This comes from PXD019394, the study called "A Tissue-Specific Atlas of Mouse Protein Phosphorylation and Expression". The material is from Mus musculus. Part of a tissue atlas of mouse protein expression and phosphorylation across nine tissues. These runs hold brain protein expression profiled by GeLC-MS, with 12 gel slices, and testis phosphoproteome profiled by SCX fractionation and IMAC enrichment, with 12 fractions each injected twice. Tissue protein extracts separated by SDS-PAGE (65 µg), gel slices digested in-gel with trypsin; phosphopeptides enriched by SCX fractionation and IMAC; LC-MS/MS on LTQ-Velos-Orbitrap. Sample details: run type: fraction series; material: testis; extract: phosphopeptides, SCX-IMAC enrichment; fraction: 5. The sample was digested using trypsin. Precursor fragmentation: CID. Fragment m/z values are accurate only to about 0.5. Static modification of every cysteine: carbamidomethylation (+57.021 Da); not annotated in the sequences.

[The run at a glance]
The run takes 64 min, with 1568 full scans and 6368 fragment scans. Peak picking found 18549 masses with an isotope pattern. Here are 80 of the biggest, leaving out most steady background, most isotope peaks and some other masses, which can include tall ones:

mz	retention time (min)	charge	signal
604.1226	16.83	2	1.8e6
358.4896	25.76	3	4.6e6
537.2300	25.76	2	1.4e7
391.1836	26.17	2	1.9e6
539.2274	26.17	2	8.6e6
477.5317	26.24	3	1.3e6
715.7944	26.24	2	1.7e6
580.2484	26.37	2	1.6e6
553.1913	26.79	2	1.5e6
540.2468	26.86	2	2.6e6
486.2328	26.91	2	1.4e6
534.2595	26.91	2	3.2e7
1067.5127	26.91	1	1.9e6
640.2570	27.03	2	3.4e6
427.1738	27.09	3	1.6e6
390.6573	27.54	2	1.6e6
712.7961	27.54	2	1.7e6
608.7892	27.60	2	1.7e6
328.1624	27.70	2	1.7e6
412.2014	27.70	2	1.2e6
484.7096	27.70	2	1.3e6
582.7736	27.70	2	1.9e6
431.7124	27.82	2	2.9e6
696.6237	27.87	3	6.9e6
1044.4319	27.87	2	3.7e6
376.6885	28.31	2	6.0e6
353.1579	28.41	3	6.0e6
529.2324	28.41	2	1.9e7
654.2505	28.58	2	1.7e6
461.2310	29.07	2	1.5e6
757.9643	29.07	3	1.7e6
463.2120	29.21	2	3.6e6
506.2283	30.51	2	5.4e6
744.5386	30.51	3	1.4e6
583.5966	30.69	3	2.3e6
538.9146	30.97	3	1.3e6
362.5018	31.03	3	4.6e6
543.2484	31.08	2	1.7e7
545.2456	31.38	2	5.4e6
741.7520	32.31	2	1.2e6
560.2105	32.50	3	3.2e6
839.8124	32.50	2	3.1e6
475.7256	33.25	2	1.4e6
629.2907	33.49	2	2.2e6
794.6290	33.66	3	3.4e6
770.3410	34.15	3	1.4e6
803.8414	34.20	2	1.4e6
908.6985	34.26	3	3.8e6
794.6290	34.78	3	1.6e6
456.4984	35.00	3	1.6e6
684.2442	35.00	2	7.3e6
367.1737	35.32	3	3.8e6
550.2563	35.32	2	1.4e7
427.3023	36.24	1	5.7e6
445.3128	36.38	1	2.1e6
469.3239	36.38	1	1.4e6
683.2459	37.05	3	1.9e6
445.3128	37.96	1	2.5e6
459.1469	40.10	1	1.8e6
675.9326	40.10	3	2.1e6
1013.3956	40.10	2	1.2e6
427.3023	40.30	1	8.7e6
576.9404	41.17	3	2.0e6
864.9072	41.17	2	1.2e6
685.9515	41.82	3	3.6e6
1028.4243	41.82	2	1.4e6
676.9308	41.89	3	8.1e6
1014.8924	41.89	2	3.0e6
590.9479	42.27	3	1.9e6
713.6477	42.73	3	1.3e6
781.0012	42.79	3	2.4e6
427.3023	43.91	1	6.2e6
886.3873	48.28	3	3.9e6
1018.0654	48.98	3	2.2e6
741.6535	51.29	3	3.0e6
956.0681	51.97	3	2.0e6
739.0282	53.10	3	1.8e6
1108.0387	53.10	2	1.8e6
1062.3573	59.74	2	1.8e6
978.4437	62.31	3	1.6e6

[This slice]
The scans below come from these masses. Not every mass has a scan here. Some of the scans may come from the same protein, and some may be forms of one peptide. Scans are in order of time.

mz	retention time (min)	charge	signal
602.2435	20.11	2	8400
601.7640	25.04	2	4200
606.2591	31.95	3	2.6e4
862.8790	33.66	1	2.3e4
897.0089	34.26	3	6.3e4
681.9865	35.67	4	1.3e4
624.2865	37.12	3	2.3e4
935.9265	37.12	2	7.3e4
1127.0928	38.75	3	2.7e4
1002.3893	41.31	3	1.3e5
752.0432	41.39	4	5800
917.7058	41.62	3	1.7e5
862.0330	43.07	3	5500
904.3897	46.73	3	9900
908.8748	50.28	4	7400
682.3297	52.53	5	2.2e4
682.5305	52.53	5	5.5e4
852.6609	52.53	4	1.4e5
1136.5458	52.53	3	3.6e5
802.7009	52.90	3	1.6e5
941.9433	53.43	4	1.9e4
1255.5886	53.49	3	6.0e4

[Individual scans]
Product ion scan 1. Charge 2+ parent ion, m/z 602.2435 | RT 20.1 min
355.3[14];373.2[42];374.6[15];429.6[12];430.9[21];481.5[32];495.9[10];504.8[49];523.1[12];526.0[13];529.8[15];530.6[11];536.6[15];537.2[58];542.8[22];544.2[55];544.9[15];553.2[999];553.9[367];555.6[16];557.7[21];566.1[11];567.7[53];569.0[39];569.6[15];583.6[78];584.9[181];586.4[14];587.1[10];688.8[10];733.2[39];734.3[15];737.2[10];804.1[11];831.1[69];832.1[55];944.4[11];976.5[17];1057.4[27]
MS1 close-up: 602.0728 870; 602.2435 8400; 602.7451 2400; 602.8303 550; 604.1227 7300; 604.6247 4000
Plausible peptides: {"SGS[Phospho]RS[Phospho]PVPEK": "25%", "S[Phospho]GSRS[Phospho]PVPEK": "15%"}
Protein: Serine/arginine-rich splicing factor 5 (Srsf5, O35326), if the peptide is right
Explained peaks (best match):
parent-H3PO4^2+ 553.2
b7 831.1
b5-H3PO4 537.2
y3 373.2
b7-H3PO4 733.2
y8-H3PO4^2+ 481.5
b9 1057.4
b7-H3PO4 M+1 734.3

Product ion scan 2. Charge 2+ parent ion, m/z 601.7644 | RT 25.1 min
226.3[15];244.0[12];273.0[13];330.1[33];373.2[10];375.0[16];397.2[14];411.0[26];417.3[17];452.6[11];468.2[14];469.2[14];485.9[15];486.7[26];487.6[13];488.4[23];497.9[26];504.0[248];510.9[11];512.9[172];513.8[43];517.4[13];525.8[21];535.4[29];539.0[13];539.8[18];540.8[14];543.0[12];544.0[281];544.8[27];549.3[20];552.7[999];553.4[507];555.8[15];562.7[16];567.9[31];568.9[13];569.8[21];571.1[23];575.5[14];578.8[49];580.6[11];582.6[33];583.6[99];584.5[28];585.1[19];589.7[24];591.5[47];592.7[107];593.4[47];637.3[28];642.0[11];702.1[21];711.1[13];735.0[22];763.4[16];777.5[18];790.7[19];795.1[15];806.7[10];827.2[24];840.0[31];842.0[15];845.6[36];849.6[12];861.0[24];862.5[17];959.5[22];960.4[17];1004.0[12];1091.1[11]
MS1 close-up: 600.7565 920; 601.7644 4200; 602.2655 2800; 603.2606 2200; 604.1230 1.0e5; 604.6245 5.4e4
Plausible peptides: {"[Gln->pyro-Glu]-QSLS[Phospho]KKGS[Phospho]PK": "65%", "[Gln->pyro-Glu]-QS[Phospho]LSKKGS[Phospho]PK": "35%"}
Protein: Solute carrier family 22 member 21 (Slc22a21, Q9WTN6)
Explained peaks (best match):
parent-H3PO4^2+ 552.7
parent-H2O^2+ 592.7
b6-H3PO4 637.3
y3 411.0
b8 959.5
b8 M+1 960.4

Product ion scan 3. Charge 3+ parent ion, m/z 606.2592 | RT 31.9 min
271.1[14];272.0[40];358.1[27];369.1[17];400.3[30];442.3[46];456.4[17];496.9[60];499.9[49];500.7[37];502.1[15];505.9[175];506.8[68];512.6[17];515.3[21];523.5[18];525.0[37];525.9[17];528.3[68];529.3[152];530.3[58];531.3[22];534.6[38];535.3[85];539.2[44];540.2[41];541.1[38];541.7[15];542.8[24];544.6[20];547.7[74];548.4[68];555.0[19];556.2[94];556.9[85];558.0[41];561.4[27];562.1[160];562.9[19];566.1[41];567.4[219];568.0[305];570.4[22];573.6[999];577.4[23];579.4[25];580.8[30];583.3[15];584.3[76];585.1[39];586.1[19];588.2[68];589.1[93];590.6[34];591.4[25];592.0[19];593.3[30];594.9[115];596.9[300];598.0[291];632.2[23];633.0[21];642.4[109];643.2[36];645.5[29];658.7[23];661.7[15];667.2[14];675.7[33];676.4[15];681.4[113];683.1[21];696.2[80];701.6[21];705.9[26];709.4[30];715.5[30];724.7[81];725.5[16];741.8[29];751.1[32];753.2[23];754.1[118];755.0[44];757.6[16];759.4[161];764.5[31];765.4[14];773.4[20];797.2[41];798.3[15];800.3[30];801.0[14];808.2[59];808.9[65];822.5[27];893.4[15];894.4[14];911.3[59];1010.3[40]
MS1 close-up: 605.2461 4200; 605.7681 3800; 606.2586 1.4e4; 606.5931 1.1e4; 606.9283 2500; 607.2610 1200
Plausible peptides: {"SNS[Phospho]SS[Phospho]PVDKLNQQPR": "70%", "SNSS[Phospho]S[Phospho]PVDKLNQQPR": "15%", "S[Phospho]NSSS[Phospho]PVDKLNQQPR": "10%"}
Protein: Vasculin (Gpbp1, Q6NXH3)
Explained peaks (best match):
parent-H3PO4^3+ 573.6
y13-H3PO4^2+ 759.4
y11^2+ 681.4
y5 642.4
y10-H2O^2+ 589.1
b13-H3PO4^2+ or y12^2+ 724.7
y4 528.3
b5-H3PO4 525.0
y5 M+1 643.2
y3 400.3
b4-H3PO4 358.1
b5-H3PO4 M+1 525.9

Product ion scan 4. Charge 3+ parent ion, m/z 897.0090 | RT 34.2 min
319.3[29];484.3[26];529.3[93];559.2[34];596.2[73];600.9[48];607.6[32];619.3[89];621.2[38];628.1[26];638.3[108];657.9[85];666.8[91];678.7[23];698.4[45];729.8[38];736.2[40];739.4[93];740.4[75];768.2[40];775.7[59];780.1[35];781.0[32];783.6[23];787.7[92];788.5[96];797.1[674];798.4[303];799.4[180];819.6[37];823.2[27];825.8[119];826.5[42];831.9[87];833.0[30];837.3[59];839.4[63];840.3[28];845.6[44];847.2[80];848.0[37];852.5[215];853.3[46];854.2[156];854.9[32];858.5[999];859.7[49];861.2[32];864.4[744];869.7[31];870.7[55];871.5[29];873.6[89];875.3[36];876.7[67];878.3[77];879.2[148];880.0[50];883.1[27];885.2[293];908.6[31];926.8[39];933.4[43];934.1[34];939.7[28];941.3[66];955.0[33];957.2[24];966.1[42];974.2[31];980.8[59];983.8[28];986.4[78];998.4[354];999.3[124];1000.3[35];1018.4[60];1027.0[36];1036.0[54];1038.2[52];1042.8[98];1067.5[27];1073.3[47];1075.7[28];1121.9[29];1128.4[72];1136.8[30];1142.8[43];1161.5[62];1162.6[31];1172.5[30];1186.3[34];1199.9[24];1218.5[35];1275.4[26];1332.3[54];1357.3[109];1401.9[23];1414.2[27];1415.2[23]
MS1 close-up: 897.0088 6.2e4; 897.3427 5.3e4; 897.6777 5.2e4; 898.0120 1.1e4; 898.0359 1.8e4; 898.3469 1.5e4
Plausible peptides: {"GGSFGGRS[Phospho]SGS[Phospho]PYGGGYGSGGGSGGYGSR": "35%", "GGSFGGRSS[Phospho]GS[Phospho]PYGGGYGSGGGSGGYGSR": "30%", "GGS[Phospho]FGGRSSGS[Phospho]PYGGGYGSGGGSGGYGSR": "15%", "GGSFGGRS[Phospho]S[Phospho]GSPYGGGYGSGGGSGGYGSR": "5%"}
Protein: Heterogeneous nuclear ribonucleoprotein A3 (Hnrnpa3, Q8BG05)
Explained peaks (best match):
parent-H3PO4^3+ 864.4
y9 or y18^2+ 797.1
y12 998.4
y10 854.2
b18-H3PO4^2+ 825.8
b13 1357.3
y15^2+ 638.3
y17-H2O^2+ 739.4
y18-H2O^2+ 787.7
y16^2+ 666.8
b7 619.3
y16-H2O^2+ 657.9
y6 596.2
y11 941.3
y13 1161.5
y14 1218.5
b22-H3PO4^2+ 955.0
y13 M+1 1162.6
b26-H3PO4^2+ 1136.8
y15 1275.4

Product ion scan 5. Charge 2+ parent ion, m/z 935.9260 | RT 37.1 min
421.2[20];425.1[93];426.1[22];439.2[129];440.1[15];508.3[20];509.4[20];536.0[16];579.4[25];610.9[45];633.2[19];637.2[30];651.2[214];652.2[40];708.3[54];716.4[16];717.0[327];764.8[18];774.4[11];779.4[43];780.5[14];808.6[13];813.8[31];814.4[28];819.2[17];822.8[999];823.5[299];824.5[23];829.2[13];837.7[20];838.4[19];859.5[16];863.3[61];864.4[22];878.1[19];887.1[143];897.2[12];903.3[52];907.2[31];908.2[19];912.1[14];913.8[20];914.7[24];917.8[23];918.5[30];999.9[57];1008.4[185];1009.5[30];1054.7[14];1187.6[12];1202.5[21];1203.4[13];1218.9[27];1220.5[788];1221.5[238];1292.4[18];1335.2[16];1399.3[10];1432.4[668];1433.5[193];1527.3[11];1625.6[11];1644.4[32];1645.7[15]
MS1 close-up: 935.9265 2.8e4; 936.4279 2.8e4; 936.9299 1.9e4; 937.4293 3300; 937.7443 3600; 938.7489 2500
Plausible peptides: {"PEPDPDPDTQAEAYVAR": "99%"}
Protein: F-box/WD repeat-containing protein 9 (Fbxw9, F8VPX2)
Explained peaks:
y15^2+ 822.8
y11 1220.5
y13 1432.4
y13^2+ 717.0
y11 M+1 1221.5
b6 651.2
y13 M+1 1433.5
y9 1008.4
y16^2+ 887.1
b4 439.2
b8 863.3
y6 708.3
y11^2+ 610.9
y7 779.4
b6 M+1 652.2
y8 907.2
y9 M+1 1009.5
y5 579.4
b8 M+1 864.4
y11-H2O 1202.5
b4-H2O 421.2
y8 M+1 908.2
b4 M+1 440.1
y7 M+1 780.5

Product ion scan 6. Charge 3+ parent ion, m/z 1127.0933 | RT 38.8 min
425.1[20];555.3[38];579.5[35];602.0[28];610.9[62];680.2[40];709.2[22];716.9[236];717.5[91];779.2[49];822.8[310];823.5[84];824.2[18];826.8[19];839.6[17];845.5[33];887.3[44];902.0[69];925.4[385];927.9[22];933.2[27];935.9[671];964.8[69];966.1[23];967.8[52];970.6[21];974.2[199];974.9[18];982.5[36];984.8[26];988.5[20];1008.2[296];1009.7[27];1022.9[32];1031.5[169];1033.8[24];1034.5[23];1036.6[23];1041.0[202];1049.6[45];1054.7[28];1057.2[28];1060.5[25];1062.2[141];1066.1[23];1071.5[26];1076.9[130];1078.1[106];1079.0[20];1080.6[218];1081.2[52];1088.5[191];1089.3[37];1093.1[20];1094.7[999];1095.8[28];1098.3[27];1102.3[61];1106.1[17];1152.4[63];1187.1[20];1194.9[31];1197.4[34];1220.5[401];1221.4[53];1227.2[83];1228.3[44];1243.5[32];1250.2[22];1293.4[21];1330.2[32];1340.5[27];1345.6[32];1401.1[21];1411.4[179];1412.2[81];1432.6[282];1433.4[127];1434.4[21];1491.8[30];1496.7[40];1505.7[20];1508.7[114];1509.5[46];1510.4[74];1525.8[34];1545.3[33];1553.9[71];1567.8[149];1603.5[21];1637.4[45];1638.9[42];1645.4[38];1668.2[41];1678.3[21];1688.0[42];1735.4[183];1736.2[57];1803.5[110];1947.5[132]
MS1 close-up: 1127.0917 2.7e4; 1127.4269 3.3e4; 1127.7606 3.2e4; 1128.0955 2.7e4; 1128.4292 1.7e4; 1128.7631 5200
Relative to scan 5, the neutral mass is about 1508.42 Da heavier. Recurring here: that scan's y11, y13, y13^2+, y15^2+ and y16^2+. Shifted by that mass: that scan's b4 to 1947.5 (b16 here).
Plausible peptides: {"S[Phospho]GDPRSCEEES[Phospho]DPEPDPDPDTQAEAYVAR": "75%", "SGDPRS[Phospho]CEEES[Phospho]DPEPDPDPDTQAEAYVAR": "20%"}
Protein: F-box/WD repeat-containing protein 9 (Fbxw9, F8VPX2)
Explained peaks (best match):
parent-H3PO4^3+ 1094.7
y17^2+ 935.9
y11 1220.5
b16-H3PO4^2+ 925.4
y15^2+ 822.8
y13 1432.6
y13^2+ 716.9
b18^2+ 1080.6
b16^2+ 974.2
b14 1735.4
b12-H3PO4 1411.4
b18-H3PO4^2+ 1031.5
b27^2+ 1567.8
b16 1947.5
y19^2+ 1076.9
y13 M+1 1433.4
b10 1227.2
b12-H3PO4 M+1 1412.2
b28-H3PO4^2+ 1553.9
b14 M+1 1736.2
b9-NH3 1081.2
b14-H3PO4 1637.4
b10 M+1 1228.3
y16^2+ 887.3
b6 680.2
b17^2+ 1022.9
b9 1098.3
b24^2+ 1401.1

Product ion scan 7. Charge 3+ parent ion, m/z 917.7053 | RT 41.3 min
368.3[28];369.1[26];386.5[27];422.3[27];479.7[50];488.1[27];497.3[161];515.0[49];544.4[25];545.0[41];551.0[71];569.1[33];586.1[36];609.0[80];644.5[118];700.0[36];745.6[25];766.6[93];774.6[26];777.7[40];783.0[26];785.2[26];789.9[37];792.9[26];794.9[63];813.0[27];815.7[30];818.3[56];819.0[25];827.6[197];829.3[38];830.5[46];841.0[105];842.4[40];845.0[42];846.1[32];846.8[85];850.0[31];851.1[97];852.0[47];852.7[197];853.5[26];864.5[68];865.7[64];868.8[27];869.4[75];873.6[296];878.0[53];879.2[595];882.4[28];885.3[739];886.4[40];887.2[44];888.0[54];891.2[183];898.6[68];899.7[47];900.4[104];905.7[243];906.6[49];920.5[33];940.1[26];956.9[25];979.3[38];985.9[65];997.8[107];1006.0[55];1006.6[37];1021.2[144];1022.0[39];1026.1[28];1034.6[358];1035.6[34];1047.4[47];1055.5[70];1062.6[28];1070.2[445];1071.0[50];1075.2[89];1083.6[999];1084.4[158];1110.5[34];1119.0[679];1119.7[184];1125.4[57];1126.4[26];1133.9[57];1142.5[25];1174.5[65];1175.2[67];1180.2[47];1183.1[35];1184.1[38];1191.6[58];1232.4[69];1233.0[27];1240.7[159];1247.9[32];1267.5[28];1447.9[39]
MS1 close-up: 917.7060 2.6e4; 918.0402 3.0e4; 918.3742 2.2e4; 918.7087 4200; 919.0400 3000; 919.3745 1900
Plausible peptides: {"EAANEAGDS[Phospho]S[Phospho]QDEAEEDVKQITVR": "90%"}
Protein: DNA-directed RNA polymerase III subunit RPC5 (Polr3e, Q9CZT4)
Explained peaks:
y18^2+ or b20-H3PO4^2+ 1083.6
parent-H3PO4^3+ 885.3
y19^2+ 1119.0
y19-H3PO4^2+ 1070.2
y18-H3PO4^2+ 1034.6
b17-H3PO4^2+ or y15-NH3^2+ 905.7
b5-H2O 497.3
y21^2+ 1240.7
y11^2+ 644.5
y16^2+ 997.8
y22^3+ 851.1
y13^2+ 766.6
b10-NH3 or y18-NH3^2+ 1075.2
y14^2+ 830.5

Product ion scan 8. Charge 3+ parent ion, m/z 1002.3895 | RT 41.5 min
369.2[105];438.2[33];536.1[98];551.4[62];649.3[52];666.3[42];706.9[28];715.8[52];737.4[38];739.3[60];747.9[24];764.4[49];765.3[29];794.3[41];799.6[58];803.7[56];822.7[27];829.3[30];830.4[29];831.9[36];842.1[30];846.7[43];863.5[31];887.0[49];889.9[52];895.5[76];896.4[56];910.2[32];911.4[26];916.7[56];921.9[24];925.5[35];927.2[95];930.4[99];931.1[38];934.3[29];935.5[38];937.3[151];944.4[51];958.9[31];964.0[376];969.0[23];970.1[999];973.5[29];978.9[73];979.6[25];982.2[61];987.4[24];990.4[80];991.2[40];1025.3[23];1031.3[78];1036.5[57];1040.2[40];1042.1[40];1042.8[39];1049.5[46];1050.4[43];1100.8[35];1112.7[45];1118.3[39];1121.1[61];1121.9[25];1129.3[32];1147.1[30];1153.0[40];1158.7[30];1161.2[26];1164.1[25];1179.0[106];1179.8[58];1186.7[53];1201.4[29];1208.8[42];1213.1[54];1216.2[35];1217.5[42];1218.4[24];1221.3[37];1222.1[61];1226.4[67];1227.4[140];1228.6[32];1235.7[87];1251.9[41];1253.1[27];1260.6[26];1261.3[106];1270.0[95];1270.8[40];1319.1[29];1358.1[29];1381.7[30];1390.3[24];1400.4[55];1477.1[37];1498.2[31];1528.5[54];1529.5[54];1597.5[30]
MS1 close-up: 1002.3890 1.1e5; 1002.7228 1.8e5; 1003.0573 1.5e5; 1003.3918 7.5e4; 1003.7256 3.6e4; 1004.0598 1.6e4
Plausible peptides: {"WSDSSKQDDS[Phospho]PSGASYGQDYDLS[Phospho]PPR": "90%", "WSDSSKQDDSPS[Phospho]GASYGQDYDLS[Phospho]PPR": "10%"}
Protein: Cyclin-dependent kinase 12 (Cdk12, Q14AX6)
Explained peaks (best match):
parent-H3PO4^3+ 970.1
y10 1227.4
b21^2+ 1179.0
y3 369.2
y4 536.1
b23-H3PO4^2+ 1270.0
y7 927.2
b22^2+ 1235.7
y17^2+ 978.9
b12 1400.4
b14 M+1 1529.5
b14 1528.5
b14-H3PO4^2+ 715.8
y5 649.3
y8-H3PO4 944.4
y6 764.4
y6-H3PO4 666.3
b10-H3PO4 1118.3
y4-H3PO4 438.2
y10-H3PO4 1129.3
y7-H3PO4 829.3
b8 934.3
y6 M+1 765.3

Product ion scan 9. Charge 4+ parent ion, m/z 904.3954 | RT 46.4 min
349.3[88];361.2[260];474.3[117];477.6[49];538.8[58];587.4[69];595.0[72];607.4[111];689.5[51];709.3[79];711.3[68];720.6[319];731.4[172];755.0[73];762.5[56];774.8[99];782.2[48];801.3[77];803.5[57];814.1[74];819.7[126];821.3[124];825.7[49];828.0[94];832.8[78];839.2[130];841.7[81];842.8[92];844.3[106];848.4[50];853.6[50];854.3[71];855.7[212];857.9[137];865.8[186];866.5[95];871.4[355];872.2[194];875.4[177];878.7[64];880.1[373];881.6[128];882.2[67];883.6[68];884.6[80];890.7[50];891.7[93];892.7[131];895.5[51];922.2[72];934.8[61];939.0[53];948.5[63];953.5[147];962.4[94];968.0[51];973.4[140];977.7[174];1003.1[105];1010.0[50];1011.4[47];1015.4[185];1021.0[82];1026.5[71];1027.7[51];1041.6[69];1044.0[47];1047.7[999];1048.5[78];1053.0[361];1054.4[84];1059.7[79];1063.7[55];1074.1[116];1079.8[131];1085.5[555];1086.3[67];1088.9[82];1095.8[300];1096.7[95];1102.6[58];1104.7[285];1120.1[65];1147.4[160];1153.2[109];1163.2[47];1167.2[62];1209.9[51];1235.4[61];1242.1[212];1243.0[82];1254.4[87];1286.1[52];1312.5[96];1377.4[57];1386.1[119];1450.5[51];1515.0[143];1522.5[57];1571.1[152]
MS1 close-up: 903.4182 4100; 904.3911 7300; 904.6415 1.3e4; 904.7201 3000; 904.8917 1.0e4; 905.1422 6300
Plausible peptides: unknown

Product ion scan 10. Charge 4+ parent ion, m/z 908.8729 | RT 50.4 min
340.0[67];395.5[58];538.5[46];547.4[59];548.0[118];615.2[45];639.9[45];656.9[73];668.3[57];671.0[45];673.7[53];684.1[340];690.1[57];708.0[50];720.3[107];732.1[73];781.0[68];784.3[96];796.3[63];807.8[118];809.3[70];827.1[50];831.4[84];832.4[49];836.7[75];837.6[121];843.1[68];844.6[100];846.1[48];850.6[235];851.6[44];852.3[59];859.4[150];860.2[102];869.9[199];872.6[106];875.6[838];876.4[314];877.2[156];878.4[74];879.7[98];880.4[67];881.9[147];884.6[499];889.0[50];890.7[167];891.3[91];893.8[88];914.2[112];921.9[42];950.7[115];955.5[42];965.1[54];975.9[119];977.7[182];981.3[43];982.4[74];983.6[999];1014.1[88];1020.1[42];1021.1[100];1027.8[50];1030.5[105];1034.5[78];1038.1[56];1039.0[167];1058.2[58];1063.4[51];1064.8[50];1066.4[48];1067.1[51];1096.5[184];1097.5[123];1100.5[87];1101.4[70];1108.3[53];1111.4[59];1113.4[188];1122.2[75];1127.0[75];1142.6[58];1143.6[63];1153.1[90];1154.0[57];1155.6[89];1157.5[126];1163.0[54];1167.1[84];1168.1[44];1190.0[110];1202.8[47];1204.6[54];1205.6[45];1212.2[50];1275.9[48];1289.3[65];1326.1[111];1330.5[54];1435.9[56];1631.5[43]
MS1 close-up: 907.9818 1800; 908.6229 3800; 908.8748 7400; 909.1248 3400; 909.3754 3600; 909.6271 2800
Plausible peptides: no peptide assigned

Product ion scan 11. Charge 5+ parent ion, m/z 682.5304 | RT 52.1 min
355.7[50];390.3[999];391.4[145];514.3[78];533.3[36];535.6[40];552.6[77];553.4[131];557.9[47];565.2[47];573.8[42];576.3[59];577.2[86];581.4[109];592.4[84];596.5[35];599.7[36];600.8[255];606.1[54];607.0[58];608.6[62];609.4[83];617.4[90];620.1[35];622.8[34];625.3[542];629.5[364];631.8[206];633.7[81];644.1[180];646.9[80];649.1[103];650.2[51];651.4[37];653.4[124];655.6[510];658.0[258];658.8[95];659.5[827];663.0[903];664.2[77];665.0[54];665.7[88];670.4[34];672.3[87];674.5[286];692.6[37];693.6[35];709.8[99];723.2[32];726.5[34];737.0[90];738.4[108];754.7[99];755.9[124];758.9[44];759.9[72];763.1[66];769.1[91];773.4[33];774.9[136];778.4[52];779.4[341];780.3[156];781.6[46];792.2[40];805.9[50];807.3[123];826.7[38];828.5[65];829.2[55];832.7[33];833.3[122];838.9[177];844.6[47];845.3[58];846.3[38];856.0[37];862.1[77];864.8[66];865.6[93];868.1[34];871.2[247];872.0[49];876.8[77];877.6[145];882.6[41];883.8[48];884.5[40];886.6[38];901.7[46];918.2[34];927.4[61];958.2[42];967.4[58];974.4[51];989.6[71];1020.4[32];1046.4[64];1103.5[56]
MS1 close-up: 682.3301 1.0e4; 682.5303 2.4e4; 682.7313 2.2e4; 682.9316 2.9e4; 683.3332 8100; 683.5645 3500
Plausible peptides: {"YS[Phospho]VHSIDTAATSTTPPGS[Phospho]PPPPPPLPEPPVLK as its M+1 isotope": "10%", "YSVHS[Phospho]IDTAATSTTPPGS[Phospho]PPPPPPLPEPPVLK as its M+1 isotope": "10%", "YSVHSIDTAATSTT[Phospho]PPGS[Phospho]PPPPPPLPEPPVLK as its M+1 isotope": "10%", "YSVHSIDTAATST[Phospho]TPPGS[Phospho]PPPPPPLPEPPVLK as its M+1 isotope": "10%"}
Protein: Death-inducer obliterator 1 (Dido1, Q8C9B9), if the peptide is right
Explained peaks (best match):
y7^2+ 390.3
parent-H3PO4^5+ 663.0
y7 779.4
y7 M+1 780.3
y5 553.4
y11^2+ 592.4
b10-H3PO4^2+ 514.3
y9 989.6

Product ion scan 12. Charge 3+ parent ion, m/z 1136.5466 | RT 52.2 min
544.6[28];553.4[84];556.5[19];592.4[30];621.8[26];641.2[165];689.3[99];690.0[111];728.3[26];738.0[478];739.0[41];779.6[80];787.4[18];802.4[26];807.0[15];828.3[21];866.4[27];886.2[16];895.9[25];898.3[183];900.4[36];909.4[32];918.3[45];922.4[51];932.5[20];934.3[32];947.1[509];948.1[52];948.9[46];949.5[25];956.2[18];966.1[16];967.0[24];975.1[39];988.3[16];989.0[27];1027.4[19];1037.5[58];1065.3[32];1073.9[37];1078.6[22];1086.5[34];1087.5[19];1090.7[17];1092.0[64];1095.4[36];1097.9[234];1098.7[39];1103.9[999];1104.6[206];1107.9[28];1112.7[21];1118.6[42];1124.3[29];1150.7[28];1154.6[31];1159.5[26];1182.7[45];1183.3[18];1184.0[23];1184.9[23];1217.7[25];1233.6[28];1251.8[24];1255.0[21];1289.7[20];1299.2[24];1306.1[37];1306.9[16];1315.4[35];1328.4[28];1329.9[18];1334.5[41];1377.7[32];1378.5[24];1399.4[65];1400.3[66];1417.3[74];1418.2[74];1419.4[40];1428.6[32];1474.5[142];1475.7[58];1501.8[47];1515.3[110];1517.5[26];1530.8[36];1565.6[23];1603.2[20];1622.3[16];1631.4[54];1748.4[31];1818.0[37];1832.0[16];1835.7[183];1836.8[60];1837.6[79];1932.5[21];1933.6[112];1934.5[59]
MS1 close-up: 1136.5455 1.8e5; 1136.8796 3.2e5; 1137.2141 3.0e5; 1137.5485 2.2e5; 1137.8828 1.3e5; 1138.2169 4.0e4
Plausible peptides: {"YSVHSIDTAATSTT[Phospho]PPGS[Phospho]PPPPPPLPEPPVLK": "85%"}
Protein: Death-inducer obliterator 1 (Dido1, Q8C9B9)
Explained peaks:
parent-H3PO4^3+ 1103.9
y18^2+ 947.1
y14^2+ 738.0
b18-H3PO4 1835.7
y17^2+ 898.3
y12^2+ 641.2
y14 1474.5
b18 1933.6
b14 1515.3
y13^2+ 689.3
y5 553.4
b18-H3PO4 M+1 1836.8
b18 M+1 1934.5
y19^2+ 1037.5
b31^2+ 1631.4
b18-H3PO4^2+ 918.3
b13 1334.5
y10 1086.5
y13 1377.7
b12 1233.6
b7 802.4
y23^2+ 1217.7
y13 M+1 1378.5
b19-H3PO4^2+ 967.0
y10 M+1 1087.5

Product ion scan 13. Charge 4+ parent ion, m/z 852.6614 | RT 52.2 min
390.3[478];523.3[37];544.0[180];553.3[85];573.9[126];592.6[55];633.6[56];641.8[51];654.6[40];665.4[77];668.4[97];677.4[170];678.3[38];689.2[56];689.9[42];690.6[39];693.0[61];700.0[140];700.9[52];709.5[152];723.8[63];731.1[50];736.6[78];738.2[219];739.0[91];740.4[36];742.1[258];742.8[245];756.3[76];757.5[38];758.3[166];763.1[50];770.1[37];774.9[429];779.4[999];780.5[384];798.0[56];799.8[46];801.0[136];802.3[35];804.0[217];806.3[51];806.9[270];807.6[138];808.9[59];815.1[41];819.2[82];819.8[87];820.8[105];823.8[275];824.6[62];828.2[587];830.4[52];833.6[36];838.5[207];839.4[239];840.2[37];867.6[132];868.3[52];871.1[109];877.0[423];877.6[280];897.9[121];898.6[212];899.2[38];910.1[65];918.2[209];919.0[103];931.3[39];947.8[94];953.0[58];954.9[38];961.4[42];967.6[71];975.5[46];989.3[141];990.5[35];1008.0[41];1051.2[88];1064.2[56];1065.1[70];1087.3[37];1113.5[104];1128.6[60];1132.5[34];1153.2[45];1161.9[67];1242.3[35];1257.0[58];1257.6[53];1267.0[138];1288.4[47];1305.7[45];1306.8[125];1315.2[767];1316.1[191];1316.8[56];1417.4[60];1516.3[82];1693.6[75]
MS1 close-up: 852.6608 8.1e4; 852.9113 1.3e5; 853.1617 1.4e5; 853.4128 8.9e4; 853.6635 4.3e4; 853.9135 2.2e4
Plausible peptides: {"YSVHSIDTAATS[Phospho]TTPPGS[Phospho]PPPPPPLPEPPVLK": "30%", "YSVHSIDTAATSTT[Phospho]PPGS[Phospho]PPPPPPLPEPPVLK": "15%", "YSVHSIDTAAT[Phospho]STTPPGS[Phospho]PPPPPPLPEPPVLK": "10%", "YS[Phospho]VHSIDTAATSTTPPGS[Phospho]PPPPPPLPEPPVLK": "10%"}
Protein: Death-inducer obliterator 1 (Dido1, Q8C9B9), if the peptide is right
Explained peaks (best match):
y7 779.4
b25^2+ 1315.2
parent-H3PO4^4+ 828.2
y7^2+ 390.3
y7 M+1 780.5
y14^2+ 738.2
y17^2+ 898.6
b18-H3PO4^2+ 918.2
y10^2+ 544.0
b14^2+ or b15-H3PO4^2+ 758.3
b14-H3PO4^2+ 709.5
y16-H3PO4^2+ 801.0
b11^2+ 573.9
y5 553.3
b29-H2O^2+ 1516.3
y6-NH3 665.4
b11-H2O 1128.6
b10^2+ 523.3
b7 802.3

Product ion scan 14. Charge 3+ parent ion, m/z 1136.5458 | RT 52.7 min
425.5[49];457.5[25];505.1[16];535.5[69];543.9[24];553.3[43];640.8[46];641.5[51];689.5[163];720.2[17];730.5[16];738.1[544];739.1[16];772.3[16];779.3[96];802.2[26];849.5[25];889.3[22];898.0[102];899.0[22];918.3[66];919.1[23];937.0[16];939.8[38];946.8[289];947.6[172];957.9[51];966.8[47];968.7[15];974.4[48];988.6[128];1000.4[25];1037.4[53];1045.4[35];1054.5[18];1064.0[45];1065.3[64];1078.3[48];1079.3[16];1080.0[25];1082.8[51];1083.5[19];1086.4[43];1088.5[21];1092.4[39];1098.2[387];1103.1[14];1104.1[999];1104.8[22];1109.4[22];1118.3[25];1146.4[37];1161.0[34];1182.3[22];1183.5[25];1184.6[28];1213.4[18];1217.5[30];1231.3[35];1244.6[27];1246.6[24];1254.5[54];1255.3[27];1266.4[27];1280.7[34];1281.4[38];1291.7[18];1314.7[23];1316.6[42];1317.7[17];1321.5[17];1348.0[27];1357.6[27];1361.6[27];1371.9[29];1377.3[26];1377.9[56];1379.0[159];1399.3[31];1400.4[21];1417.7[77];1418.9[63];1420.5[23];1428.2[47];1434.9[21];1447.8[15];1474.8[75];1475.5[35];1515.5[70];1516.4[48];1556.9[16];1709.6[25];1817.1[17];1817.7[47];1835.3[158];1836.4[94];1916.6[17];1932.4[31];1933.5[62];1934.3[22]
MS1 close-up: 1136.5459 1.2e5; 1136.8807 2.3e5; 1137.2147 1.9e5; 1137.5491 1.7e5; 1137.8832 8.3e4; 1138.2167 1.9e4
The same precursor as scan 12. Recurring here: scan 12's y5, y10, y13^2+, y14, y14^2+, y18^2+, y19^2+ and y23^2+.
Plausible peptides: {"YSVHSIDTAATSTT[Phospho]PPGS[Phospho]PPPPPPLPEPPVLK": "90%"}
Protein: Death-inducer obliterator 1 (Dido1, Q8C9B9)
Explained peaks:
parent-H3PO4^3+ 1104.1
y14^2+ 738.1
y18^2+ 946.8
y13^2+ 689.5
b27-H3PO4^2+ 1379.0
y19-H3PO4^2+ 988.6
y18-H3PO4^2+ 898.0
y7 779.3
y14 1474.8
b14 1515.5
b18-H3PO4^2+ 918.3
y25-H3PO4^2+ 1254.5
y19^2+ 1037.4
b14 M+1 1516.4
b9 974.4
b19-H3PO4^2+ 966.8
b21-H3PO4^2+ 1064.0
y10 1086.4
y5 553.3
b13-H2O 1316.6
b11 1146.4
b10 1045.4
b23-H3PO4^2+ 1161.0
y12 1280.7
y23^2+ 1217.5
b7 802.2
b16 1709.6
y17-H3PO4^2+ 849.5
y11 1183.5
b26-H3PO4^2+ 1314.7
y22^2+ 1182.3
b13-H2O M+1 1317.7

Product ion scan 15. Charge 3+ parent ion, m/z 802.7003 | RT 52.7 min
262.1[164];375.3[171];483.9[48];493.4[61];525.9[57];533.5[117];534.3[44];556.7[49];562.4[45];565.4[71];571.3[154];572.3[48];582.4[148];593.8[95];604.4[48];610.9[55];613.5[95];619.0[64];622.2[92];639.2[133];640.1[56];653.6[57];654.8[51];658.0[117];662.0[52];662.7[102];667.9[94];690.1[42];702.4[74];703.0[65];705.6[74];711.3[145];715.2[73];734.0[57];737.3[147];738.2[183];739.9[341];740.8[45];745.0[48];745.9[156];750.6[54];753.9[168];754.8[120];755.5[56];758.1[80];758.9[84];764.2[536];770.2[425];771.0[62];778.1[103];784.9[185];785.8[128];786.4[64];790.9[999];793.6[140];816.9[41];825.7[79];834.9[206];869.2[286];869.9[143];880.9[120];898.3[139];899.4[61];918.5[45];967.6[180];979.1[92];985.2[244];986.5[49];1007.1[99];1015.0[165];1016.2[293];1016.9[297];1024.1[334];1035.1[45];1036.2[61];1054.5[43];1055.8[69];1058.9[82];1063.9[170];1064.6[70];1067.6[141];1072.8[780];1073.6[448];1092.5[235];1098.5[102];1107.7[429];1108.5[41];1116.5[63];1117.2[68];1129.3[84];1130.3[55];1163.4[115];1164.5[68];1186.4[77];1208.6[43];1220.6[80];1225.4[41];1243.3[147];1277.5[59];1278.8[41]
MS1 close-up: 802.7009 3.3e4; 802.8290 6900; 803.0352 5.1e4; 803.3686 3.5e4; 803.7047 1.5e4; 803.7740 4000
Plausible peptides: {"GRSGS[Phospho]IVELLAGGGSSCS[Phospho]PVLSR": "55%", "GRS[Phospho]GSIVELLAGGGSSCS[Phospho]PVLSR": "45%"}
Protein: Huntingtin (Htt, P42859)
Explained peaks (best match):
b21^2+ 1072.8
b22-H2O^2+ 1107.7
parent-H3PO4^3+ 770.2
b21-H3PO4^2+ 1024.1
b18-H3PO4^2+ 869.2
b10 1092.5
b17^2+ 834.9
y6 738.2
b20-H3PO4^2+ 967.6
y3 375.3
b21-H2O^2+ 1063.9
y2 262.1
b16-H2O^2+ 745.9
y5 571.3
b11^2+ 582.4
b7 737.3
y12 1243.3
b15^2+ 711.3
b22-H3PO4^2+ 1067.6
y7 898.3
b13^2+ or b7-H3PO4 639.2
b11-H3PO4^2+ 533.5
y13^2+ 658.0
b11 1163.4
y11^2+ 593.8
b14^2+ 667.9
y12^2+ 622.2
y10 1129.3
b12 1220.6
y11 1186.4
b11 M+1 1164.5
b14-H3PO4^2+ 619.0
b22^2+ 1116.5
y7 M+1 899.4
y10 M+1 1130.3
b12^2+ 610.9
y5 M+1 572.3
y12-H2O 1225.4

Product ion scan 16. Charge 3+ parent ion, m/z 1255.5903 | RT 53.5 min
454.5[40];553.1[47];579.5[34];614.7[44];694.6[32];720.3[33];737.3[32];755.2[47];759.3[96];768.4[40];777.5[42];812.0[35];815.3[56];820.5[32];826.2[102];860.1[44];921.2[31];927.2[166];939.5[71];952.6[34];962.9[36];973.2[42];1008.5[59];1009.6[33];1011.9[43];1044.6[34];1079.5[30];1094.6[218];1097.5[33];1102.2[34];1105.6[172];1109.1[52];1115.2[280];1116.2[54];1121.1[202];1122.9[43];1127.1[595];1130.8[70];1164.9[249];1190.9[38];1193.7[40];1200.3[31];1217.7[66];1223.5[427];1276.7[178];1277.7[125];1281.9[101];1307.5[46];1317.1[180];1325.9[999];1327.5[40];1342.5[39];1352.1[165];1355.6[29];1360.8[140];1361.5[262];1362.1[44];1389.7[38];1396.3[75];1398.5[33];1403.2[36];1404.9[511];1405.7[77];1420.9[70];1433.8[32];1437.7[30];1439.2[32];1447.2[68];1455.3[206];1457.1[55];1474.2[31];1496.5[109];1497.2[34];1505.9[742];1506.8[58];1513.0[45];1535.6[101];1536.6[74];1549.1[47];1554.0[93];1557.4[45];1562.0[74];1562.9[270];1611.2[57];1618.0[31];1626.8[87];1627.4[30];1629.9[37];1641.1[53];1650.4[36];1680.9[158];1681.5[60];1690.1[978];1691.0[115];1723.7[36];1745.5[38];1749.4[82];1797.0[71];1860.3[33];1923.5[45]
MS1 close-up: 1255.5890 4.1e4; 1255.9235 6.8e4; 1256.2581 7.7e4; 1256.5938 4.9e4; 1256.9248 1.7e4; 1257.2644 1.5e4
Plausible peptides: {"SSVLPSALTTSAPSSAVSVVSSVDPTHASDTGGES[Phospho]PGSR": "90%", "SSVLPSALTTSAPSSAVSVVSSVDPTHASDTGGESPGS[Phospho]R": "5%"}
Protein: Lipopolysaccharide-responsive and beige-like anchor protein (Lrba, Q9ESE1)
Explained peaks (best match):
y27^2+ 1325.9
y35^2+ 1690.1
y31^2+ 1505.9
y35^3+ 1127.1
y29^2+ 1404.9
y28^2+ 1361.5
y34^3+ 1094.6
y30^2+ 1455.3
y27-NH3^2+ or y27-H2O^2+ 1317.1
y27-H3PO4^2+ or y26^2+ 1276.7
y9 927.2
y28-H2O^2+ 1352.1
y35-H2O^2+ 1680.9
y31-H2O^2+ 1496.5
y8 826.2
y15 1535.6
y17 1749.4
y15 M+1 1536.6
y32^2+ 1562.0
b22^2+ 1008.5
b6-H2O 553.1
b29^2+ 1362.1
y20^2+ 1011.9
b36^2+ 1723.7
y16 1650.4
b11 1044.6
b12-H2O 1097.5
y12 1200.3
y29-H3PO4^2+ 1355.6

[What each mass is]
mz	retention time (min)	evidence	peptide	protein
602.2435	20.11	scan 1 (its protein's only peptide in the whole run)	SGS[Phospho]RS[Phospho]PVPEK (only a guess)	Srsf5, if the peptide is right (rests on one peptide)
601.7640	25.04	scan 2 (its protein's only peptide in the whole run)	[Gln->pyro-Glu]-QSLS[Phospho]KKGS[Phospho]PK (site uncertain)	Slc22a21 (rests on one peptide)
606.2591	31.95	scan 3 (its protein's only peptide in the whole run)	SNS[Phospho]SS[Phospho]PVDKLNQQPR (site uncertain)	Gpbp1 (rests on one peptide)
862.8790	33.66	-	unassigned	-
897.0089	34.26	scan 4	GGSFGGRS[Phospho]SGS[Phospho]PYGGGYGSGGGSGGYGSR (site uncertain)	Hnrnpa3
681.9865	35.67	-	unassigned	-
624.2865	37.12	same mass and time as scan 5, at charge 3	PEPDPDPDTQAEAYVAR	Fbxw9
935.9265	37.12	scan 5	PEPDPDPDTQAEAYVAR	Fbxw9
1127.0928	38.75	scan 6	S[Phospho]GDPRSCEEES[Phospho]DPEPDPDPDTQAEAYVAR (site uncertain)	Fbxw9
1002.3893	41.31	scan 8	WSDSSKQDDS[Phospho]PSGASYGQDYDLS[Phospho]PPR (site uncertain)	Cdk12
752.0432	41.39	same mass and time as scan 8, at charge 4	WSDSSKQDDS[Phospho]PSGASYGQDYDLS[Phospho]PPR (site uncertain)	Cdk12
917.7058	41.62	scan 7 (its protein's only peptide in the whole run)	EAANEAGDS[Phospho]S[Phospho]QDEAEEDVKQITVR	Polr3e (rests on one peptide)
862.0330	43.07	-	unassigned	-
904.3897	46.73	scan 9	unassigned	-
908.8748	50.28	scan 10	unassigned	-
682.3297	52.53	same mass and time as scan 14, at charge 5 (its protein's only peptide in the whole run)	YSVHSIDTAATSTT[Phospho]PPGS[Phospho]PPPPPPLPEPPVLK	Dido1 (rests on one peptide)
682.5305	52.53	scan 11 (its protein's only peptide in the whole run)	YS[Phospho]VHSIDTAATSTTPPGS[Phospho]PPPPPPLPEPPVLK as its M+1 isotope (only a guess)	Dido1, if the peptide is right (rests on one peptide)
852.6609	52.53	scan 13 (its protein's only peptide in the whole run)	YSVHSIDTAATS[Phospho]TTPPGS[Phospho]PPPPPPLPEPPVLK (only a guess)	Dido1, if the peptide is right (rests on one peptide)
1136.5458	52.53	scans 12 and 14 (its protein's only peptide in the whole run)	YSVHSIDTAATSTT[Phospho]PPGS[Phospho]PPPPPPLPEPPVLK	Dido1 (rests on one peptide)
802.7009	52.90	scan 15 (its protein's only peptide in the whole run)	GRSGS[Phospho]IVELLAGGGSSCS[Phospho]PVLSR (site uncertain)	Htt (rests on one peptide)
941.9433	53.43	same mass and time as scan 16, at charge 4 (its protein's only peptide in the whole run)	SSVLPSALTTSAPSSAVSVVSSVDPTHASDTGGES[Phospho]PGSR (site uncertain)	Lrba (rests on one peptide)
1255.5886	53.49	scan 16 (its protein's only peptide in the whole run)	SSVLPSALTTSAPSSAVSVVSSVDPTHASDTGGES[Phospho]PGSR (site uncertain)	Lrba (rests on one peptide)

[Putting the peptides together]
- Scans 5 and 6: 2 peptides of F-box/WD repeat-containing protein 9 (Fbxw9, F8VPX2). These scans cover residues 8-36 of its 458 residues.